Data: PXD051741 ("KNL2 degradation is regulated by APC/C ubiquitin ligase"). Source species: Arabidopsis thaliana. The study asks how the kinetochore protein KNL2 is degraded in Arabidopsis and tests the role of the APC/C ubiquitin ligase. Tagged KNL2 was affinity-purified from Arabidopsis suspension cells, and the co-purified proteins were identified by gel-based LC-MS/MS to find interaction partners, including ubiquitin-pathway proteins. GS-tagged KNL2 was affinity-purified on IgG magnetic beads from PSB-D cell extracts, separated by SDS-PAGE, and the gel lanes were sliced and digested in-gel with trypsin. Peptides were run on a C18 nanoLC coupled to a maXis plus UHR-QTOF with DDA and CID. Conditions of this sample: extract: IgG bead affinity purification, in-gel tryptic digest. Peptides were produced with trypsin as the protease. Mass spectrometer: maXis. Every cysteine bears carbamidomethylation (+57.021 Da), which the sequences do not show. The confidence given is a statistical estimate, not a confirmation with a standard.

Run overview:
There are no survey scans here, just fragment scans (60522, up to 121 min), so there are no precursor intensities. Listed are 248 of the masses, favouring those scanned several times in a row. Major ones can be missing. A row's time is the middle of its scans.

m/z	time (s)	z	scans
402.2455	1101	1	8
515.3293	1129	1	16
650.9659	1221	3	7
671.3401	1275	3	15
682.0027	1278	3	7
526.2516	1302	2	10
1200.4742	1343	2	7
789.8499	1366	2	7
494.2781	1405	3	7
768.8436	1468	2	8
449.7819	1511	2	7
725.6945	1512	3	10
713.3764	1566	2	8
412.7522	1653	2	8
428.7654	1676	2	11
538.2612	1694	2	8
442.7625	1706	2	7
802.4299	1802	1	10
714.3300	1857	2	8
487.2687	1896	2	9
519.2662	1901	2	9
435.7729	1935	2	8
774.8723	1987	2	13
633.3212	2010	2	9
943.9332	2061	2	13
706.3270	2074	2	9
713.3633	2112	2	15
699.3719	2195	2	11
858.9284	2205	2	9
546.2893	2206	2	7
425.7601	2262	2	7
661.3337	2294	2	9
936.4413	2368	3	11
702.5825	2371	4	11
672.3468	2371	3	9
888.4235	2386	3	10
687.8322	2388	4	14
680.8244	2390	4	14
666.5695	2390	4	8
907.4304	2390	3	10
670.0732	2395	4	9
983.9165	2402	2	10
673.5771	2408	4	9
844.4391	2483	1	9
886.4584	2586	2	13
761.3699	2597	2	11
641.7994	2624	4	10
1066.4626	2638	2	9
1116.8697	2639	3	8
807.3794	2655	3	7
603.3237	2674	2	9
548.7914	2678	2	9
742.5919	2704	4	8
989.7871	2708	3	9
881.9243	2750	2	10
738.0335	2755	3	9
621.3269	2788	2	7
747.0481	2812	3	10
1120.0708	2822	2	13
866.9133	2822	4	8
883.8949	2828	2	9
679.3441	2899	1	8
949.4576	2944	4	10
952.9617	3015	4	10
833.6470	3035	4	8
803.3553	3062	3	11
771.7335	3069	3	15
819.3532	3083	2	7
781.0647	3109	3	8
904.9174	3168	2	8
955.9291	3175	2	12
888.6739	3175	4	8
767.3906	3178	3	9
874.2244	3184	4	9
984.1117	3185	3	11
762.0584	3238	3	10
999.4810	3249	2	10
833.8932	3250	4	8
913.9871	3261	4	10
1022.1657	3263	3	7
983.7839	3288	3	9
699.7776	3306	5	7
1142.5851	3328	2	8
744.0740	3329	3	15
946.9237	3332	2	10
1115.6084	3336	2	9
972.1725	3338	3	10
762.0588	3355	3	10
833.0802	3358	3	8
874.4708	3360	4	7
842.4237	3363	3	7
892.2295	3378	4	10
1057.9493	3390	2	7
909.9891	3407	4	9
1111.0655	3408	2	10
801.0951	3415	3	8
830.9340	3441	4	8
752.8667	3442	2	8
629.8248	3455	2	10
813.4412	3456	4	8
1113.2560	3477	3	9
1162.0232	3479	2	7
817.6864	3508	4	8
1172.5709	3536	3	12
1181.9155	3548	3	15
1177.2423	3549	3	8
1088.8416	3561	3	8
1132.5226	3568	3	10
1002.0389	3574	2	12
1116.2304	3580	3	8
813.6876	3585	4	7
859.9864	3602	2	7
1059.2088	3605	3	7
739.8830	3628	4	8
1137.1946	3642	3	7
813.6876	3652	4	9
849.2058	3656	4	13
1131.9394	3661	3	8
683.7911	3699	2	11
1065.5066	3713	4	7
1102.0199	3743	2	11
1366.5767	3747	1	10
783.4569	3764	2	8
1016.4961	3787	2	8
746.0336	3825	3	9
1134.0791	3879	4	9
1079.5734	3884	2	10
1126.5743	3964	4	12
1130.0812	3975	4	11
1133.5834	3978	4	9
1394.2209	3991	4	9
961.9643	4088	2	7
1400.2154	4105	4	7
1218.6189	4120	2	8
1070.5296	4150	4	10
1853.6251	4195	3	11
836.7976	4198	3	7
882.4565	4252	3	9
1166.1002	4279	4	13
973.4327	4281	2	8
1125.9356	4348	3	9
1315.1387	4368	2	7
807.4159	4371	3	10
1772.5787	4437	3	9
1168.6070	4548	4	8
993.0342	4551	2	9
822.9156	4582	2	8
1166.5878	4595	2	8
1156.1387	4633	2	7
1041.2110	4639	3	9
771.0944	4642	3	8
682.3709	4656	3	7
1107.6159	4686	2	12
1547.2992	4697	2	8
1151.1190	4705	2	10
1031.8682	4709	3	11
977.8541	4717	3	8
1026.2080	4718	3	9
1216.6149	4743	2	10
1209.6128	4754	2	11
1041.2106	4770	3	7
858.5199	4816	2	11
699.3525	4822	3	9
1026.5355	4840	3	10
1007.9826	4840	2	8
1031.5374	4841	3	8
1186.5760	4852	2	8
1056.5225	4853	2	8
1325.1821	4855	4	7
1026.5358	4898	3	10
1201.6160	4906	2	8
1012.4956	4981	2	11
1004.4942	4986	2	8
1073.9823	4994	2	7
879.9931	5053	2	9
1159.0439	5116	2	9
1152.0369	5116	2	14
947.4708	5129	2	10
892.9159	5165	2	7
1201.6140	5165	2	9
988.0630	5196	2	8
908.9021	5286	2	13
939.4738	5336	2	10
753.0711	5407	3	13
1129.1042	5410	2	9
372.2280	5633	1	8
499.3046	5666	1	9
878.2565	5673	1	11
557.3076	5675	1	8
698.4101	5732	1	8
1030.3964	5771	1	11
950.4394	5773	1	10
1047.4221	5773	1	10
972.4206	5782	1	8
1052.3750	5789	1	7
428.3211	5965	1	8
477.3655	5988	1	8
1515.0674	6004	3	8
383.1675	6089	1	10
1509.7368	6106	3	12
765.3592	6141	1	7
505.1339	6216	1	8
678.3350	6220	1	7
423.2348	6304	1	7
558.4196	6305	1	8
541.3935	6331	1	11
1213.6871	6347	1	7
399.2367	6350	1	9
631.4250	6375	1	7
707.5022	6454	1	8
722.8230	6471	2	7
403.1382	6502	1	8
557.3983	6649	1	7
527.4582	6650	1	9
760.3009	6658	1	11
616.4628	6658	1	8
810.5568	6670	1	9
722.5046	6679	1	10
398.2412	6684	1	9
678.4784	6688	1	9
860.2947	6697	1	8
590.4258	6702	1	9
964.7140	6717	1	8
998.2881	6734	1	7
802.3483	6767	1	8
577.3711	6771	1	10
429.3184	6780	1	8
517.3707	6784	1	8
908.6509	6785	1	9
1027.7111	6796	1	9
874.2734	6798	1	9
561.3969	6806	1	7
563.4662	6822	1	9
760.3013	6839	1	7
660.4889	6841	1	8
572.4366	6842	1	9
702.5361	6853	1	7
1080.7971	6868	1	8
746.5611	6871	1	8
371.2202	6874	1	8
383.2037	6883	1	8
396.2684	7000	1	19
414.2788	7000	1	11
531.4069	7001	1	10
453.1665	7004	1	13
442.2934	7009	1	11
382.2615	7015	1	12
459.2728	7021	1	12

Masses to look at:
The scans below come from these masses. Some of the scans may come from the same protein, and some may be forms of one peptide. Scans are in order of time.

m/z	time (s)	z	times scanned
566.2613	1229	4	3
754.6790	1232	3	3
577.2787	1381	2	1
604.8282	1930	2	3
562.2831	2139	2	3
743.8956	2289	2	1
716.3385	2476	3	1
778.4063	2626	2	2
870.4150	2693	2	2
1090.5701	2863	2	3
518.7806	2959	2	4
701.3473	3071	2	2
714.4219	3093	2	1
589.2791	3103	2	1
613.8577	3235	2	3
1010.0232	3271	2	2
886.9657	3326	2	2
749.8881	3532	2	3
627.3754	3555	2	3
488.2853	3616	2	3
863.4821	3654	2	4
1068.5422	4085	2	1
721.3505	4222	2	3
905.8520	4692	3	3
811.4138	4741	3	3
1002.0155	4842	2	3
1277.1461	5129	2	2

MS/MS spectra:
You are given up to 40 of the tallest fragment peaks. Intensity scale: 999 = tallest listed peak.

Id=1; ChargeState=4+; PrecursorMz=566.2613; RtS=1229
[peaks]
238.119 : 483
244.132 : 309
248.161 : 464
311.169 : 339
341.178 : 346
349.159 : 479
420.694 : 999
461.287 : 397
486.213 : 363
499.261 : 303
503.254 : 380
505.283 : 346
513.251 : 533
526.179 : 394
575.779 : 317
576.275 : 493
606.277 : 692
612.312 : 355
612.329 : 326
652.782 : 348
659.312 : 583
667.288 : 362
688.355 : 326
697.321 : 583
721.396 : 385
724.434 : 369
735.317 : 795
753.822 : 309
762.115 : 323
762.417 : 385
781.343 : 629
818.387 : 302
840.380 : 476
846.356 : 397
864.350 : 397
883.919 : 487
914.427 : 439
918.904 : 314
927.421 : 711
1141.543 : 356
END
What it could be:
1) EKPSVAEGDKEVEEEDNETK | high
Source protein: Ribonucleoside-diphosphate reductase large subunit (RNR1, Q9SJ20)
Peak identities:
mz,ion
248.161,y2
606.277,y5
735.317,y6
864.350,y7
612.329,b6
846.356,y7-H2O

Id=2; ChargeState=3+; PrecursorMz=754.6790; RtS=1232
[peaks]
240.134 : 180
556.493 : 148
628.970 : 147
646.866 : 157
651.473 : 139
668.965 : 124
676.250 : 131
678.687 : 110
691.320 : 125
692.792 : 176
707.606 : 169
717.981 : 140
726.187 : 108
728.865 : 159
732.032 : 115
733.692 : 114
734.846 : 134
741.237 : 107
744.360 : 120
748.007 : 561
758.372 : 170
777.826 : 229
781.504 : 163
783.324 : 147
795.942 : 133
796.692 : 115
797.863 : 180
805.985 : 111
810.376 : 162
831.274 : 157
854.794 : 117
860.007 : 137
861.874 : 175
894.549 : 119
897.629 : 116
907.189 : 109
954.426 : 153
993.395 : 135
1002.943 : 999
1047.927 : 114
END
What it could be:
1) EKPSVAEGDKEVEEEDNETK | low
Source protein: Ribonucleoside-diphosphate reductase large subunit (RNR1, Q9SJ20), if the peptide is right
Peak identities:
mz,ion
993.395,y8
954.426,y17(2+)
1002.943,y18(2+)
668.965,y18(3+)
240.134,b2-H2O
691.320,b13-NH3(2+)

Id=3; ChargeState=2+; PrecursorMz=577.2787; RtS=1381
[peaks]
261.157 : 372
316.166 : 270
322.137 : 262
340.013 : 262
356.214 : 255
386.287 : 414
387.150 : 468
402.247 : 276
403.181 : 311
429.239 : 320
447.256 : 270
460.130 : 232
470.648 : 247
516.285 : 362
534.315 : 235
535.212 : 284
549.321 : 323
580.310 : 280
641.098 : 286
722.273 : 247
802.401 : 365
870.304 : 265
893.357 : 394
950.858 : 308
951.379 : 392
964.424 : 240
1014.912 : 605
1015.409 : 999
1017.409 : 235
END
What it could be:
1) VDTSDSFQVR | low
Source protein: F12K21.4 (Q9LNM4), if the peptide is right
Peak identities:
mz,ion
402.247,y3
549.321,y4
403.181,b4

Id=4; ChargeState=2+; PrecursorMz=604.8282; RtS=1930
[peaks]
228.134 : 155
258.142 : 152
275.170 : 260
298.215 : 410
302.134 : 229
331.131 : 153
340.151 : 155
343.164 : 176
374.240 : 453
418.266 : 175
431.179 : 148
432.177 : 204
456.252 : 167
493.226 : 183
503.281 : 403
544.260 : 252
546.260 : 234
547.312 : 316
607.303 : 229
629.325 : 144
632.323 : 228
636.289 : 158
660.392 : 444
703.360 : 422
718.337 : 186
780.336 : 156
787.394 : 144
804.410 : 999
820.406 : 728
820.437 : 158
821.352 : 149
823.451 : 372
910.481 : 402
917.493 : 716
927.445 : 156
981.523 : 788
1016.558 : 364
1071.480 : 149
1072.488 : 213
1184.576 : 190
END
What it could be:
1) VQASYLEATVK | very high
Source protein: FT-interacting protein 4 (FTIP4, Q9C8H3)
Peak identities:
mz,ion
418.266,y4
547.312,y5
660.392,y6
823.451,y7
910.481,y8
981.523,y9
228.134,b2
302.134,int EAT
493.226,int SYLE

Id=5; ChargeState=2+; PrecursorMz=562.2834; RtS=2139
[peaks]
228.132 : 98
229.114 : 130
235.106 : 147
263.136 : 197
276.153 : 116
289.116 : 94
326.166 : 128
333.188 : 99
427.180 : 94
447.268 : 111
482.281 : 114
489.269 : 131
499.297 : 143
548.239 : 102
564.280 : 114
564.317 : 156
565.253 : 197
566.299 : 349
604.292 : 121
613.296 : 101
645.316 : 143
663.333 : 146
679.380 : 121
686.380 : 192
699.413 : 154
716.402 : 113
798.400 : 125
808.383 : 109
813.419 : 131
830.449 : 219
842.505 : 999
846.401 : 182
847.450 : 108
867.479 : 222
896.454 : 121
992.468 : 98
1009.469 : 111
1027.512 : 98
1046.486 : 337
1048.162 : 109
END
What it could be:
1) LDSEIIYDR | high
Source protein: Ribonucleoside-diphosphate reductase large subunit (RNR1, Q9SJ20)
Peak identities:
mz,ion
566.299,y4
679.380,y5
229.114,b2
992.468,y8-H2O
427.180,b4-H2O

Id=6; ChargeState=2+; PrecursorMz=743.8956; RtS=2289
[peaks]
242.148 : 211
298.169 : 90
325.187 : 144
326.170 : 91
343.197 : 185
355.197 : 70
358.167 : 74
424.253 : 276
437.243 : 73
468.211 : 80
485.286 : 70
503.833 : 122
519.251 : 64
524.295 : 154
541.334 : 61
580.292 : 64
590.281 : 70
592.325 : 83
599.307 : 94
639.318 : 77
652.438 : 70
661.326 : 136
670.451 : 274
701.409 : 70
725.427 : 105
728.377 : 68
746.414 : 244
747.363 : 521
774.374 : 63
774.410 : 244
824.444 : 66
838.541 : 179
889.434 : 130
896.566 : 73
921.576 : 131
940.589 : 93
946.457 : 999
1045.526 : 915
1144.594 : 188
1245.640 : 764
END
What it could be:
1) IQTVVGDLATQGER | very high
Source protein: FT-interacting protein 4 (FTIP4, Q9C8H3) (or a close relative)
Peak identities:
mz,ion
661.326,y6
774.410,y7
889.434,y8
946.457,y9
1045.526,y10
1144.594,y11
1245.640,y12
242.148,b2
343.197,b3
541.334,b5
325.187,b3-H2O
326.170,b3-NH3
424.253,b4-H2O

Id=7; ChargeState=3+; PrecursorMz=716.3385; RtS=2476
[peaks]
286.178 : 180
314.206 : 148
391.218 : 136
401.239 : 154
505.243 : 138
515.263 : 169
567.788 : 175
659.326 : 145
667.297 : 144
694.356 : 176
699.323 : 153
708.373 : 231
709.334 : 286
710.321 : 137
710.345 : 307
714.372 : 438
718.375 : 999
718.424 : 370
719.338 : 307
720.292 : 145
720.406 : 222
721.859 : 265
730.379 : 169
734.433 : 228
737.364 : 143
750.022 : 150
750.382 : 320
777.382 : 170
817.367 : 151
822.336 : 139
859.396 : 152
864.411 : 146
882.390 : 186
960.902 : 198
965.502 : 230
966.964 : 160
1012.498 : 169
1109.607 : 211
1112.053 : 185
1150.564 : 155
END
What it could be: unassigned

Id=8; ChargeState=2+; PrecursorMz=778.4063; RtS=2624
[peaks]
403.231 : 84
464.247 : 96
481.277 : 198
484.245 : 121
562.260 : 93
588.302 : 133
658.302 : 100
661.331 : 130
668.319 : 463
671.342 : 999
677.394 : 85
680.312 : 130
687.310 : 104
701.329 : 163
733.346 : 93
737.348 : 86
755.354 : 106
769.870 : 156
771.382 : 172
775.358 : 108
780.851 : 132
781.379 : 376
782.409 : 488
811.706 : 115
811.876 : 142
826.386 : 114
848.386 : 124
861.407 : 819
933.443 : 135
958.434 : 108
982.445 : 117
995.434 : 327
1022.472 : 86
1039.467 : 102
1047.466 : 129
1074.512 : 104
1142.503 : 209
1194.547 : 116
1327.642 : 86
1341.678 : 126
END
What it could be:
1) LTPGINVPGGDGFPSK | low
Source protein: COBRA-like protein 7 (COBL7, Q8GZ17), if the peptide is right
Peak identities:
mz,ion
861.407,y9
1074.512,y11
1341.678,y14
671.342,y14(2+)
677.394,b7-H2O
481.277,int PGINV

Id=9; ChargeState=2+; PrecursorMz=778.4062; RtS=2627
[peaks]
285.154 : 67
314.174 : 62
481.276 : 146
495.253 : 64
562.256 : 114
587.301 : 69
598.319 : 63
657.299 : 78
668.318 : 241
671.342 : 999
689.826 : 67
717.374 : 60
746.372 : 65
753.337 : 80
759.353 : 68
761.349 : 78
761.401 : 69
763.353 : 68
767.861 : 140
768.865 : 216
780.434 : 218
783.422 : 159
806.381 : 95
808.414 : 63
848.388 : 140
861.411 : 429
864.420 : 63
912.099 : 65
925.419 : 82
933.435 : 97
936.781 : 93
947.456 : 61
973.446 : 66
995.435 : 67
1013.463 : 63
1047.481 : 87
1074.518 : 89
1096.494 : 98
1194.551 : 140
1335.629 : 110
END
What it could be:
1) LTPGINVPGGDGFPSK | low
Source protein: COBRA-like protein 7 (COBL7, Q8GZ17), if the peptide is right
Peak identities:
mz,ion
861.411,y9
1074.518,y11
671.342,y14(2+)
314.174,y3-NH3
285.154,int GIN
481.276,int PGINV

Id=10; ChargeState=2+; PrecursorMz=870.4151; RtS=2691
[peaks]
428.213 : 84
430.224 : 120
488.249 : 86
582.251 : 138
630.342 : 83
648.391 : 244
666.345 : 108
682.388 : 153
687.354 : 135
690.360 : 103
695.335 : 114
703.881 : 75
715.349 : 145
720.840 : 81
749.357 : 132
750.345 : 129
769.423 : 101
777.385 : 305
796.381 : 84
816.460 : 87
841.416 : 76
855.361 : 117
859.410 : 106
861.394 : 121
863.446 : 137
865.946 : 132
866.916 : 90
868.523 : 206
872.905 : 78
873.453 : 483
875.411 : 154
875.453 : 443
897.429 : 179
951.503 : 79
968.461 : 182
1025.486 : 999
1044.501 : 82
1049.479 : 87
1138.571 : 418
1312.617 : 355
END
What it could be:
1) GELQCIASTTLDEFR | high
Source protein: Chaperone protein ClpD, chloroplastic (CLPD, P42762)
Peak identities:
mz,ion
968.461,y8
1312.617,y11
720.840,y12(2+)
777.385,y13(2+)
428.213,b4

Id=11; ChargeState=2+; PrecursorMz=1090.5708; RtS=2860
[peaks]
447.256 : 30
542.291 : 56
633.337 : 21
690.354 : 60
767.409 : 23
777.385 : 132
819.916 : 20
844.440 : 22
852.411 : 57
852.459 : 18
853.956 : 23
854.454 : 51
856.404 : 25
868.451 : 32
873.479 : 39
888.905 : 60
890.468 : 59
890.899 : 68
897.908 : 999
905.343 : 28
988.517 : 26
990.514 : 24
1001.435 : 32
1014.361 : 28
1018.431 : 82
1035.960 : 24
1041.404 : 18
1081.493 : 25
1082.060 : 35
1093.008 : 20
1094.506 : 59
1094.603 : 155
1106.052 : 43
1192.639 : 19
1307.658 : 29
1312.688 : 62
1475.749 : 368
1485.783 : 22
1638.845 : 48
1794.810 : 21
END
What it could be:
1) LVSQNPQTPNLDPNSPAFLK | high
Source protein: Gamma-tubulin complex component 3 (GCP3, Q9FG37)
Peak identities:
mz,ion
873.479,y8
988.517,y9
1312.688,y12
1638.845,y15
819.916,y15(2+)
542.291,b5
767.409,b7
868.451,b8
1192.639,b11
1307.658,b12
1082.060,p-NH3(2+)

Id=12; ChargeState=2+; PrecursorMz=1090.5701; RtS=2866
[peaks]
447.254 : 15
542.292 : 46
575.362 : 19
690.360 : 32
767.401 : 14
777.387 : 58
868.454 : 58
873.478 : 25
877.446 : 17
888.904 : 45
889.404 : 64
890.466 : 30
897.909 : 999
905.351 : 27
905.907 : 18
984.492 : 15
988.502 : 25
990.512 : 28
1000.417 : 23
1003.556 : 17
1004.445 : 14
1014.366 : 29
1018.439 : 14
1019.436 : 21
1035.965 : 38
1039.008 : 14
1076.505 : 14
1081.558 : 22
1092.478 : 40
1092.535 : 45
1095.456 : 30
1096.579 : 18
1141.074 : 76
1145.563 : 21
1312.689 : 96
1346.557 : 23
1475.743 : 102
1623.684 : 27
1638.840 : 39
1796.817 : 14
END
The same precursor as scan 11 and at about the same time. Recurring here: that scan's b5, b7, b8, y8, y9, y12 and y15.
What it could be:
1) LVSQNPQTPNLDPNSPAFLK | high
Source protein: Gamma-tubulin complex component 3 (GCP3, Q9FG37)
Peak identities:
mz,ion
575.362,y5
873.478,y8
988.502,y9
1312.689,y12
1638.840,y15
984.492,y18(2+)
542.292,b5
767.401,b7
868.454,b8
1081.558,p-H2O(2+)

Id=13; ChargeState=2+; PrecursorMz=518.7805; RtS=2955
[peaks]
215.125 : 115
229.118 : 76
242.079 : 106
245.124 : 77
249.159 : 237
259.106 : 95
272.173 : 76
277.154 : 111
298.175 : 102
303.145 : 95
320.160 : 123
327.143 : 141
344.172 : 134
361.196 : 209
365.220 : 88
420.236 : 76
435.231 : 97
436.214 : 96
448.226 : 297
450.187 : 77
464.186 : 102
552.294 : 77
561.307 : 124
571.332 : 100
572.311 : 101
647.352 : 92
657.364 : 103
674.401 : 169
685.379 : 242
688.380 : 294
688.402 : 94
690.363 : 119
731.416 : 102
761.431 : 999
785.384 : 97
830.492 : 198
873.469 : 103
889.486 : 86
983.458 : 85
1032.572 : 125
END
What it could be:
1) FQSLLSWR | very high
Source protein: FT-interacting protein 4 (FTIP4, Q9C8H3)
Peak identities:
mz,ion
361.196,y2
448.226,y3
561.307,y4
674.401,y5
761.431,y6
889.486,y7
344.172,y2-NH3
657.364,y5-NH3
259.106,b2-NH3
571.332,b5-H2O
572.311,b5-NH3

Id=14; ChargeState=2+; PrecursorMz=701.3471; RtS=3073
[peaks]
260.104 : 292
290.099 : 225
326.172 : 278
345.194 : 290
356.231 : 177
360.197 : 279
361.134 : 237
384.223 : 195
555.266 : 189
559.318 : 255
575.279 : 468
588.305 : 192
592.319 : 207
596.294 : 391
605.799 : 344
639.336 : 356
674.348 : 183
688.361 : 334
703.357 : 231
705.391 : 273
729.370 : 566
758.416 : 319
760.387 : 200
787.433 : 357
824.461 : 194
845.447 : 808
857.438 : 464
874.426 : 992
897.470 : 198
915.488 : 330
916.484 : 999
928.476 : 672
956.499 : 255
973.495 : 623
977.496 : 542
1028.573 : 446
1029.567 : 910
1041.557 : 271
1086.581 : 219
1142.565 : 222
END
What it could be:
1) SSDALAFADLYTK | high
Source protein: Gamma-tubulin complex component 3 (GCP3, Q9FG37)
Peak identities:
mz,ion
639.336,y5
857.438,y7
928.476,y8
1041.557,y9
290.099,b3
361.134,b4
605.799,y11-NH3(2+)

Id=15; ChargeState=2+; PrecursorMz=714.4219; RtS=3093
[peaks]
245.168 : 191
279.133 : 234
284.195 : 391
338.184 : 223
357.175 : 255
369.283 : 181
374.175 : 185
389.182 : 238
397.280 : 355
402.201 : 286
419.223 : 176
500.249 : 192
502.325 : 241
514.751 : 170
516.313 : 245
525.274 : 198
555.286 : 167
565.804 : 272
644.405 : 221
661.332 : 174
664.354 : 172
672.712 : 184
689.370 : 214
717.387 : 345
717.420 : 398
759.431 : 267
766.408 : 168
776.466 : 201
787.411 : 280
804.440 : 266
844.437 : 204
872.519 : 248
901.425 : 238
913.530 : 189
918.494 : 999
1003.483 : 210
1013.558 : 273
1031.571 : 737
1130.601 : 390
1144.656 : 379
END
What it could be:
1) GIILLNSSQILEK | high
Source protein: Binding protein (SMEK1, F4JC31)
Peak identities:
mz,ion
502.325,y4
717.420,y6
804.440,y7
918.494,y8
1031.571,y9
1144.656,y10
284.195,b3
397.280,b4
787.411,y7-NH3
1013.558,y9-H2O
369.283,a4
402.201,int LNSS
Probably mixed in: ALIEELDKVIER, 2+, precursor 714.40. Ions: y4 516.313, y5 644.405, y6 759.431, y7 872.519, y9 1130.601

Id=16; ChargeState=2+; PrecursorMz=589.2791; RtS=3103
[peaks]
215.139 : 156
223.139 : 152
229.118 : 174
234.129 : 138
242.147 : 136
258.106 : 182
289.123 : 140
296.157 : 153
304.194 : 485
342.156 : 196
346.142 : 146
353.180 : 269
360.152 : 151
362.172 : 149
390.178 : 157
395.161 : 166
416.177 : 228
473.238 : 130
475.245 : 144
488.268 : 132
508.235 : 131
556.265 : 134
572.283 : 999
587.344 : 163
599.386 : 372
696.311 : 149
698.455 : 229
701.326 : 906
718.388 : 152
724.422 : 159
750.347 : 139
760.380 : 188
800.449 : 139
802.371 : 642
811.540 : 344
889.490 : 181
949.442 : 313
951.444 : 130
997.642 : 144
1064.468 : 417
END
What it could be:
1) LDFTEFYSR | very high
Source protein: Gamma-tubulin complex component 3 (GCP3, Q9FG37)
Peak identities:
mz,ion
572.283,y4
701.326,y5
802.371,y6
949.442,y7
1064.468,y8
229.118,b2

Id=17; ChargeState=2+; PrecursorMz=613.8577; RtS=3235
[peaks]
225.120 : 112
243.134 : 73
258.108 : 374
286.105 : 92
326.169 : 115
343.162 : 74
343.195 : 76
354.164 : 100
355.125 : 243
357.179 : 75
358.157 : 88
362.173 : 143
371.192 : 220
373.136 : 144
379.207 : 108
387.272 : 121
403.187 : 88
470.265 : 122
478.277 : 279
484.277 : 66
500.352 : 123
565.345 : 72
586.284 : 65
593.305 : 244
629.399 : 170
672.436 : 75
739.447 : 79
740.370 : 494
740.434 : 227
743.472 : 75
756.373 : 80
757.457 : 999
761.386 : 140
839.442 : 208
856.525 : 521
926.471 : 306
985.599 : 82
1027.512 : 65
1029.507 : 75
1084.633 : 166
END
What it could be:
1) AADLVQELVLR | very high
Source protein: Gamma-tubulin complex component 3 (GCP3, Q9FG37)
Peak identities:
mz,ion
387.272,y3
500.352,y4
629.399,y5
757.457,y6
856.525,y7
1084.633,y9
258.108,b3
371.192,b4
470.265,b5
739.447,y6-H2O
740.434,y6-NH3
343.195,a4
243.134,int EL
357.179,int VQE

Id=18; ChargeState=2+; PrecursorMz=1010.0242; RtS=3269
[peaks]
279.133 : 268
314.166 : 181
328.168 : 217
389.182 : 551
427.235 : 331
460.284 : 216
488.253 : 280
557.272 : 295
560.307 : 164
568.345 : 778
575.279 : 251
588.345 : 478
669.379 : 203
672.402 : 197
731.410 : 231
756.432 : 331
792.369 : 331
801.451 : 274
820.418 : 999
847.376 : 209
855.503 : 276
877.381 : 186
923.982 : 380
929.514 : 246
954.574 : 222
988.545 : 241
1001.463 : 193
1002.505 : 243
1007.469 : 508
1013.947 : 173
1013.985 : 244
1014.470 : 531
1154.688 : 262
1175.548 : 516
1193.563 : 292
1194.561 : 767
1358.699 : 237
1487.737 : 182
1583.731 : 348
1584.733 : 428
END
What it could be:
1) ATPDGEYLIASGIYPPQVK | high
Source protein: AT3g56990/F24I3_70 (EDA7, Q9M1J9)
Peak identities:
mz,ion
568.345,y5
731.410,y6
988.545,y9
923.982,y17(2+)
847.376,b8
1175.548,b12

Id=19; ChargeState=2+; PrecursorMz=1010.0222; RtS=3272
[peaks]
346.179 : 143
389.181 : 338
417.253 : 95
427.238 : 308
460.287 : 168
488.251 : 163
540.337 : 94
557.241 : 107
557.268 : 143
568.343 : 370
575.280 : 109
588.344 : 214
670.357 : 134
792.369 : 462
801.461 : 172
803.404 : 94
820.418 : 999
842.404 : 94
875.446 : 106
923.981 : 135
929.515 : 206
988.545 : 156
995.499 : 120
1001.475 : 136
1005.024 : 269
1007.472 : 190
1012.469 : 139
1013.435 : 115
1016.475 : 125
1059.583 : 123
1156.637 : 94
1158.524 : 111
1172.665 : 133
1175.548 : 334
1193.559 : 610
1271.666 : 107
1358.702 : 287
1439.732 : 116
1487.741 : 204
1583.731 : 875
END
The same precursor as scan 18 and at about the same time. Recurring here: that scan's b12, y5, y9 and y17(2+).
What it could be:
1) ATPDGEYLIASGIYPPQVK | high
Source protein: AT3g56990/F24I3_70 (EDA7, Q9M1J9)
Peak identities:
mz,ion
568.343,y5
988.545,y9
1059.583,y10
1172.665,y11
875.446,y16(2+)
923.981,y17(2+)
1175.548,b12

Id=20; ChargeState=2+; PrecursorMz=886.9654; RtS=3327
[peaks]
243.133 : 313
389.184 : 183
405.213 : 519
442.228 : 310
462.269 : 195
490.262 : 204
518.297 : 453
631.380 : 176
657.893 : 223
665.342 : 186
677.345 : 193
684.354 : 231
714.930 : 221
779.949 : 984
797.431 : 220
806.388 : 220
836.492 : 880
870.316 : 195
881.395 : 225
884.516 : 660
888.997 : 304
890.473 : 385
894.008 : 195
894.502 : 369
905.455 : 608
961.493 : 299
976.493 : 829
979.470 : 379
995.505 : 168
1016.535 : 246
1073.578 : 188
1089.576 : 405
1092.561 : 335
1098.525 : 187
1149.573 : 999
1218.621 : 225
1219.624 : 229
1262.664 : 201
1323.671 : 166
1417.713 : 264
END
What it could be:
1) LEIAQEIAVEVQSESK | very high
Source protein: Coatomer subunit beta'-2 (At1g52360, Q9C827)
Peak identities:
mz,ion
677.345,y6
806.388,y7
905.455,y8
976.493,y9
1089.576,y10
1218.621,y11
1417.713,y13
243.133,b2
684.354,b6
797.431,b7
442.228,int EIAQ
1219.624,y11 M+1

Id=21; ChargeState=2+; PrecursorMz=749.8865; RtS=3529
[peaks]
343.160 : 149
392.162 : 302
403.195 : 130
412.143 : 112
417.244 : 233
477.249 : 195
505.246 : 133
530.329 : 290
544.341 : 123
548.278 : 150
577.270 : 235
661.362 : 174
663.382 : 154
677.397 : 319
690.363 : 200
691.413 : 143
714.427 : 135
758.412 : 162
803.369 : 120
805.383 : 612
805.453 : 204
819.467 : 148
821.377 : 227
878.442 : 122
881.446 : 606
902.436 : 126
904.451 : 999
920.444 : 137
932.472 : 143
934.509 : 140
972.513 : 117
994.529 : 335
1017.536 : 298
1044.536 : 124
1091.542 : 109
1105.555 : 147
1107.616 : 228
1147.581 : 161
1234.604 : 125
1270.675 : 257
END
What it could be:
1) PMYLLGYLASQSR | very high
Source protein: Coatomer subunit beta'-2 (At1g52360, Q9C827)
Peak identities:
mz,ion
548.278,y5
661.362,y6
881.446,y8
994.529,y9
1107.616,y10
1270.675,y11
392.162,b3
505.246,b4
477.249,a4

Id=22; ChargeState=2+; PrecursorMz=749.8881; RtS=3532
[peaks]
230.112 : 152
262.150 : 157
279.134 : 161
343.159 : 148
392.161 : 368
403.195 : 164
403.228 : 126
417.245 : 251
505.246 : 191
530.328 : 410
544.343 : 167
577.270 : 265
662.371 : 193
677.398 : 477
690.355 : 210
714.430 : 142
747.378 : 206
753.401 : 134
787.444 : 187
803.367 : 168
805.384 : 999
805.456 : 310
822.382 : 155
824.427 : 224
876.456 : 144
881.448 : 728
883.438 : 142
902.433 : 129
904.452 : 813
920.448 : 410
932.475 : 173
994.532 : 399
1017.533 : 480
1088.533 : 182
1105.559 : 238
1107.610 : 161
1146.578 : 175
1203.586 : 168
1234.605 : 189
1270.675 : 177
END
Same precursor as scan 21 and at about the same time. Shared peaks include scan 21's b3, b4, y8, y9, y10 and y11.
What it could be:
1) PMYLLGYLASQSR | very high
Source protein: Coatomer subunit beta'-2 (At1g52360, Q9C827)
Peak identities:
mz,ion
262.150,y2
824.427,y7
881.448,y8
994.532,y9
1107.610,y10
1270.675,y11
392.161,b3
505.246,b4

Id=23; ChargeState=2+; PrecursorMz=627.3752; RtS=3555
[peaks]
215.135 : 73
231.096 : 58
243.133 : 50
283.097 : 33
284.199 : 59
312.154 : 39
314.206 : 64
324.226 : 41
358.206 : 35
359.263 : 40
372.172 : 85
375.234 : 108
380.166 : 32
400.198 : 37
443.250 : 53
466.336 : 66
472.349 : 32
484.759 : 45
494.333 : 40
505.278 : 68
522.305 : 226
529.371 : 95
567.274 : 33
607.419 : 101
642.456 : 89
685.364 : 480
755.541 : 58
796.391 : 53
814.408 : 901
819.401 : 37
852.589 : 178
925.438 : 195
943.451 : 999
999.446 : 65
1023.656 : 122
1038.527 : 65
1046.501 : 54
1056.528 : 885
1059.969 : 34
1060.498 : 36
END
What it could be:
1) TEGNPLLGLLVK | high
Source protein: Binding protein (SMEK1, F4JC31)
Peak identities:
mz,ion
359.263,y3
472.349,y4
529.371,y5
642.456,y6
755.541,y7
852.589,y8
1023.656,y10
231.096,b2

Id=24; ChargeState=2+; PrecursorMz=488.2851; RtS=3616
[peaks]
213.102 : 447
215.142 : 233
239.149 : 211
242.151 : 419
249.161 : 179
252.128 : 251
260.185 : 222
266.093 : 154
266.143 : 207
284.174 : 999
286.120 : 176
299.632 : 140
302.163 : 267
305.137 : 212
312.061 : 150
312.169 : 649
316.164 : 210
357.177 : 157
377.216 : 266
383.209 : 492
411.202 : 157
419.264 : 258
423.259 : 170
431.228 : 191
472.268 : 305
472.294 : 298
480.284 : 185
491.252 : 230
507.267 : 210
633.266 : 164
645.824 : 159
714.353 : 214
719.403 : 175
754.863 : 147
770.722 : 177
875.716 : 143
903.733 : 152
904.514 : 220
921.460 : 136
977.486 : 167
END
What it could be:
1) (+26.02)-VWAIGYIK | high
Source protein: Coatomer subunit beta'-2 (At1g52360, Q9C827) (or a close relative)
Peak identities:
mz,ion
423.259,y3
480.284,y4
312.169,b2
383.209,b3
284.174,a2
242.151,int AIG

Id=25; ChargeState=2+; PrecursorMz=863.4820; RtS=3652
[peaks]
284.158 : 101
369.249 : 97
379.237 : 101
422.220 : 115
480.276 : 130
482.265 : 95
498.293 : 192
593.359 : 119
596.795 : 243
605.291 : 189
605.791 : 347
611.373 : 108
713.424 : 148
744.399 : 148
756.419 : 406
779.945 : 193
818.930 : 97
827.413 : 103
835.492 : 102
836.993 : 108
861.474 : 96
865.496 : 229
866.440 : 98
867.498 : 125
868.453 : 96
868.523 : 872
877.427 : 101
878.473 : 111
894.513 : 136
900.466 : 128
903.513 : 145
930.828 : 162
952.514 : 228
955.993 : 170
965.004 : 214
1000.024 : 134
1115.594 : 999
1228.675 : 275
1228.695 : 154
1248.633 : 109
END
What it could be:
1) LTPSVLPDATAIAESLK | high
Source protein: Gamma-tubulin complex component 3 (GCP3, Q9FG37)
Peak identities:
mz,ion
903.513,y9
1115.594,y11
1228.675,y12
756.419,y15(2+)
498.293,b5
611.373,b6
713.424,y7-H2O
480.276,b5-H2O
593.359,b6-H2O
284.158,int PSV

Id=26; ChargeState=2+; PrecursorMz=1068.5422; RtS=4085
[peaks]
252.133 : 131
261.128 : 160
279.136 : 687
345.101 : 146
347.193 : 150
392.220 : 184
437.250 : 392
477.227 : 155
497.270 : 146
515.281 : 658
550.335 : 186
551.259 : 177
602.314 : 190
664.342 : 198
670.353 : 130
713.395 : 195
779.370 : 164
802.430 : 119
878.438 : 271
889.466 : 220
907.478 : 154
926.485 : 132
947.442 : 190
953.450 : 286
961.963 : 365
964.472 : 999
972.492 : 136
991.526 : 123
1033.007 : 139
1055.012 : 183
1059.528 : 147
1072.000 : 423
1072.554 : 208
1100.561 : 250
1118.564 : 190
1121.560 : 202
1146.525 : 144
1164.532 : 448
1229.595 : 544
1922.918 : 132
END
What it could be:
1) LTTTYDLVEQMQYLYVR | high
Source protein: FT-interacting protein 4 (FTIP4, Q9C8H3)
Peak identities:
mz,ion
437.250,y3
550.335,y4
713.395,y5
972.492,y7
1100.561,y8
1229.595,y9
907.478,b8
889.466,b8-H2O
1059.528,p-H2O(2+)

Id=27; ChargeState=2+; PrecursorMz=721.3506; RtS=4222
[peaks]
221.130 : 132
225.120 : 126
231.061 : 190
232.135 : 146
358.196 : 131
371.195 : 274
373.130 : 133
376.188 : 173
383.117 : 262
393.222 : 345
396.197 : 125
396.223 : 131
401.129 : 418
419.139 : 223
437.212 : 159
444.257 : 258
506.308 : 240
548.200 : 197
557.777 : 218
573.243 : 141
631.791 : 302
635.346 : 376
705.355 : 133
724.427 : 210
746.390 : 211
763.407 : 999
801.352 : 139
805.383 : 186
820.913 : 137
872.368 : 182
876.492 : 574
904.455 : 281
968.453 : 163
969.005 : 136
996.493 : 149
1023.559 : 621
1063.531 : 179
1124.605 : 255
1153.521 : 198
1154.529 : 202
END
What it could be:
1) DDSTFIQELFAR | very high
Source protein: Binding protein (SMEK1, F4JC31)
Peak identities:
mz,ion
393.222,y3
506.308,y4
635.346,y5
763.407,y6
876.492,y7
1023.559,y8
1124.605,y9
231.061,b2
419.139,b4
401.129,b4-H2O
548.200,b5-H2O

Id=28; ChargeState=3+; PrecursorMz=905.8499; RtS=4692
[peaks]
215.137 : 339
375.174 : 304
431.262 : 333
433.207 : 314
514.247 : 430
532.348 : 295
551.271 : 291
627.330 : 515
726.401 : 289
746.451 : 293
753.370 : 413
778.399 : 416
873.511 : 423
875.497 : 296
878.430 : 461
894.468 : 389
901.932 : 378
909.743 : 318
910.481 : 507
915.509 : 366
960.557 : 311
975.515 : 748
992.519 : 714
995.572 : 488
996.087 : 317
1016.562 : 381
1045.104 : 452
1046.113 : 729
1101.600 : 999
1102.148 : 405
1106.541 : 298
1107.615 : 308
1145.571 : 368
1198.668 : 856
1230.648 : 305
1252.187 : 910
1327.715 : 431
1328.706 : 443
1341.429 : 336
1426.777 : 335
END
What it could be:
1) VLDDAIVANLNSVIHANNAIVVSLLK | low
Source protein: Binding protein (SMEK1, F4JC31), if the peptide is right
Peak identities:
mz,ion
995.572,y19(2+)
1045.104,y20(2+)
1252.187,y24(2+)
514.247,b5
627.330,b6
726.401,b7

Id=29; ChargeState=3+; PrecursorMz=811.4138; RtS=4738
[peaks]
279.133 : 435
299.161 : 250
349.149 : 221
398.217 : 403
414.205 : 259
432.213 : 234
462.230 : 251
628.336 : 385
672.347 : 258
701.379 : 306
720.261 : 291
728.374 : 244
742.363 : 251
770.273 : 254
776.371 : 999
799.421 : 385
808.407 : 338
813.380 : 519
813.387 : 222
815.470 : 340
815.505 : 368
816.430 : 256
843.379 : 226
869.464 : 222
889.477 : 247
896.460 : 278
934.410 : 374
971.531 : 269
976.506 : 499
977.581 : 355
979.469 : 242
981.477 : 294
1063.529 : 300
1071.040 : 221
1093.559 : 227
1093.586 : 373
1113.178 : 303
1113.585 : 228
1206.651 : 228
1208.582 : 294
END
What it could be:
1) YAM(+15.99)DLSGLLLLYSSLGDAEGVTK | high
Source protein: Coatomer subunit beta'-2 (At1g52360, Q9C827)
Peak identities:
mz,ion
776.371,y8
889.477,y9
976.506,y10
1063.529,y11
1093.559,b10
1206.651,b11
1208.582,y12-H2O

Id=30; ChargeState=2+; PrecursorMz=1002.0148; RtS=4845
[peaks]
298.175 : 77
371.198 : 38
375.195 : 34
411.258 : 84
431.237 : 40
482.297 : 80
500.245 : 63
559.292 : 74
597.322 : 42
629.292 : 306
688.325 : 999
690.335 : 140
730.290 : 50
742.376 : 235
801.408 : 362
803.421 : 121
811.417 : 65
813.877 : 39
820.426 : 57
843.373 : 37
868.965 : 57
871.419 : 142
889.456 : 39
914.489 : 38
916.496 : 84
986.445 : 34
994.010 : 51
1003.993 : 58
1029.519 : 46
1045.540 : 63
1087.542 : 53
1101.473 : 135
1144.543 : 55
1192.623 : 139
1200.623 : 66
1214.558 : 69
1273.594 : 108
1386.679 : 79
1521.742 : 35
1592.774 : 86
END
What it could be:
1) SPLIADDVFEIIMQNAAR | very high
Source protein: Ribonucleoside-diphosphate reductase large subunit (RNR1, Q9SJ20)
Peak identities:
mz,ion
431.237,y4
559.292,y5
690.335,y6
803.421,y7
916.496,y8
1045.540,y9
1192.623,y10
1521.742,y13
1592.774,y14
298.175,b3
411.258,b4
482.297,b5
597.322,b6
811.417,b8
1087.542,b10
1200.623,b11

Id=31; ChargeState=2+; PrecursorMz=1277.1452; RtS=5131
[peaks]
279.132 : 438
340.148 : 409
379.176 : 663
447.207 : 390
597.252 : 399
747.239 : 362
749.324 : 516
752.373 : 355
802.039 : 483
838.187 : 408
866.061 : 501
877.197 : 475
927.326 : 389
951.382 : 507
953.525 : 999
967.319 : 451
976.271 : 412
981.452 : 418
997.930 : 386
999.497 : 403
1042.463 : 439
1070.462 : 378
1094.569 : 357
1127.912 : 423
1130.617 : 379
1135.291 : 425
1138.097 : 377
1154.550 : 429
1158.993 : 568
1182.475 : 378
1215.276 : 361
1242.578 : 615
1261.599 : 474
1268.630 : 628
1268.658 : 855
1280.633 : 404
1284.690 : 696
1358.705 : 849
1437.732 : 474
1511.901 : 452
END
What it could be:
1) VVQAQQLWYEILTSQVETGTPY | low
Source protein: Ribonucleoside-diphosphate reductase large subunit (RNR1, Q9SJ20), if the peptide is right
Peak identities:
mz,ion
279.132,y2
981.452,y9
1437.732,y13
953.525,b8
1358.705,b11
1268.630,p-NH3(2+)

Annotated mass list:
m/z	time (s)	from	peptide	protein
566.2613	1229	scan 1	EKPSVAEGDKEVEEEDNETK	RNR1
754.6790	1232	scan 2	EKPSVAEGDKEVEEEDNETK (uncertain)	RNR1, if the peptide is right
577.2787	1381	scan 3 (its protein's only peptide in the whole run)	VDTSDSFQVR (only a guess)	F12K21.4 (Q9LNM4), if the peptide is right (rests on one peptide)
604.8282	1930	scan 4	VQASYLEATVK	FTIP4
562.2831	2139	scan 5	LDSEIIYDR	RNR1
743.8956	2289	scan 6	IQTVVGDLATQGER	FTIP4 (or a close relative)
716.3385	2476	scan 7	not assigned	-
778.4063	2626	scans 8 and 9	LTPGINVPGGDGFPSK (uncertain)	COBL7, if the peptide is right
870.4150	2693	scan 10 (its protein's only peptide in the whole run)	GELQCIASTTLDEFR	CLPD (rests on one peptide)
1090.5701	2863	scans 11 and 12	LVSQNPQTPNLDPNSPAFLK	GCP3
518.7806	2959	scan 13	FQSLLSWR	FTIP4
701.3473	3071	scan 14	SSDALAFADLYTK	GCP3
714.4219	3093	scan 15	GIILLNSSQILEK	SMEK1
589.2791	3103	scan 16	LDFTEFYSR	GCP3
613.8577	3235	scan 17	AADLVQELVLR	GCP3
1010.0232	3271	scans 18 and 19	ATPDGEYLIASGIYPPQVK	EDA7
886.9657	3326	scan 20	LEIAQEIAVEVQSESK	At1g52360
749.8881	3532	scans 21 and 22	PMYLLGYLASQSR	At1g52360
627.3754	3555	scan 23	TEGNPLLGLLVK	SMEK1
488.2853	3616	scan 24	(+26.02)-VWAIGYIK	At1g52360 (or a close relative)
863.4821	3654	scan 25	LTPSVLPDATAIAESLK	GCP3
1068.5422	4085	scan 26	LTTTYDLVEQMQYLYVR	FTIP4
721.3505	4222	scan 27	DDSTFIQELFAR	SMEK1
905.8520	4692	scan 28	VLDDAIVANLNSVIHANNAIVVSLLK (uncertain)	SMEK1, if the peptide is right
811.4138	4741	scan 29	YAM(+15.99)DLSGLLLLYSSLGDAEGVTK	At1g52360
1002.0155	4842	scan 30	SPLIADDVFEIIMQNAAR	RNR1
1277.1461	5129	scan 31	VVQAQQLWYEILTSQVETGTPY (uncertain)	RNR1, if the peptide is right

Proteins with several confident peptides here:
- Scans 1, 5 and 30: 3 peptides of Ribonucleoside-diphosphate reductase large subunit (RNR1, Q9SJ20). These scans cover residues 113-139 and 778-797 of its 816 residues. Scans 2 and 31 may belong here too.
- Scans 4, 6, 13 and 26: 4 peptides of FT-interacting protein 4 (FTIP4, Q9C8H3). These scans cover residues 28-44, 97-107 and 691-712 of its 776 residues. 1 of the peptides could also come from a close relative.
- Scans 11, 12, 14, 16, 17 and 25: 5 peptides of Gamma-tubulin complex component 3 (GCP3, Q9FG37). These scans cover residues 9-39, 52-68, 77-89 and 825-833 of its 838 residues.
- Scans 15, 23 and 27: 3 peptides of Binding protein (SMEK1, F4JC31). These scans cover residues 199-211, 326-337 and 423-434 of its 886 residues. Scan 28 may belong here too.
- Scans 20, 21, 22, 24 and 29: 4 peptides of Coatomer subunit beta'-2 (At1g52360, Q9C827). These scans cover residues 274-281, 561-573, 655-670 and 693-715 of its 926 residues. 1 of the peptides could also come from a close relative.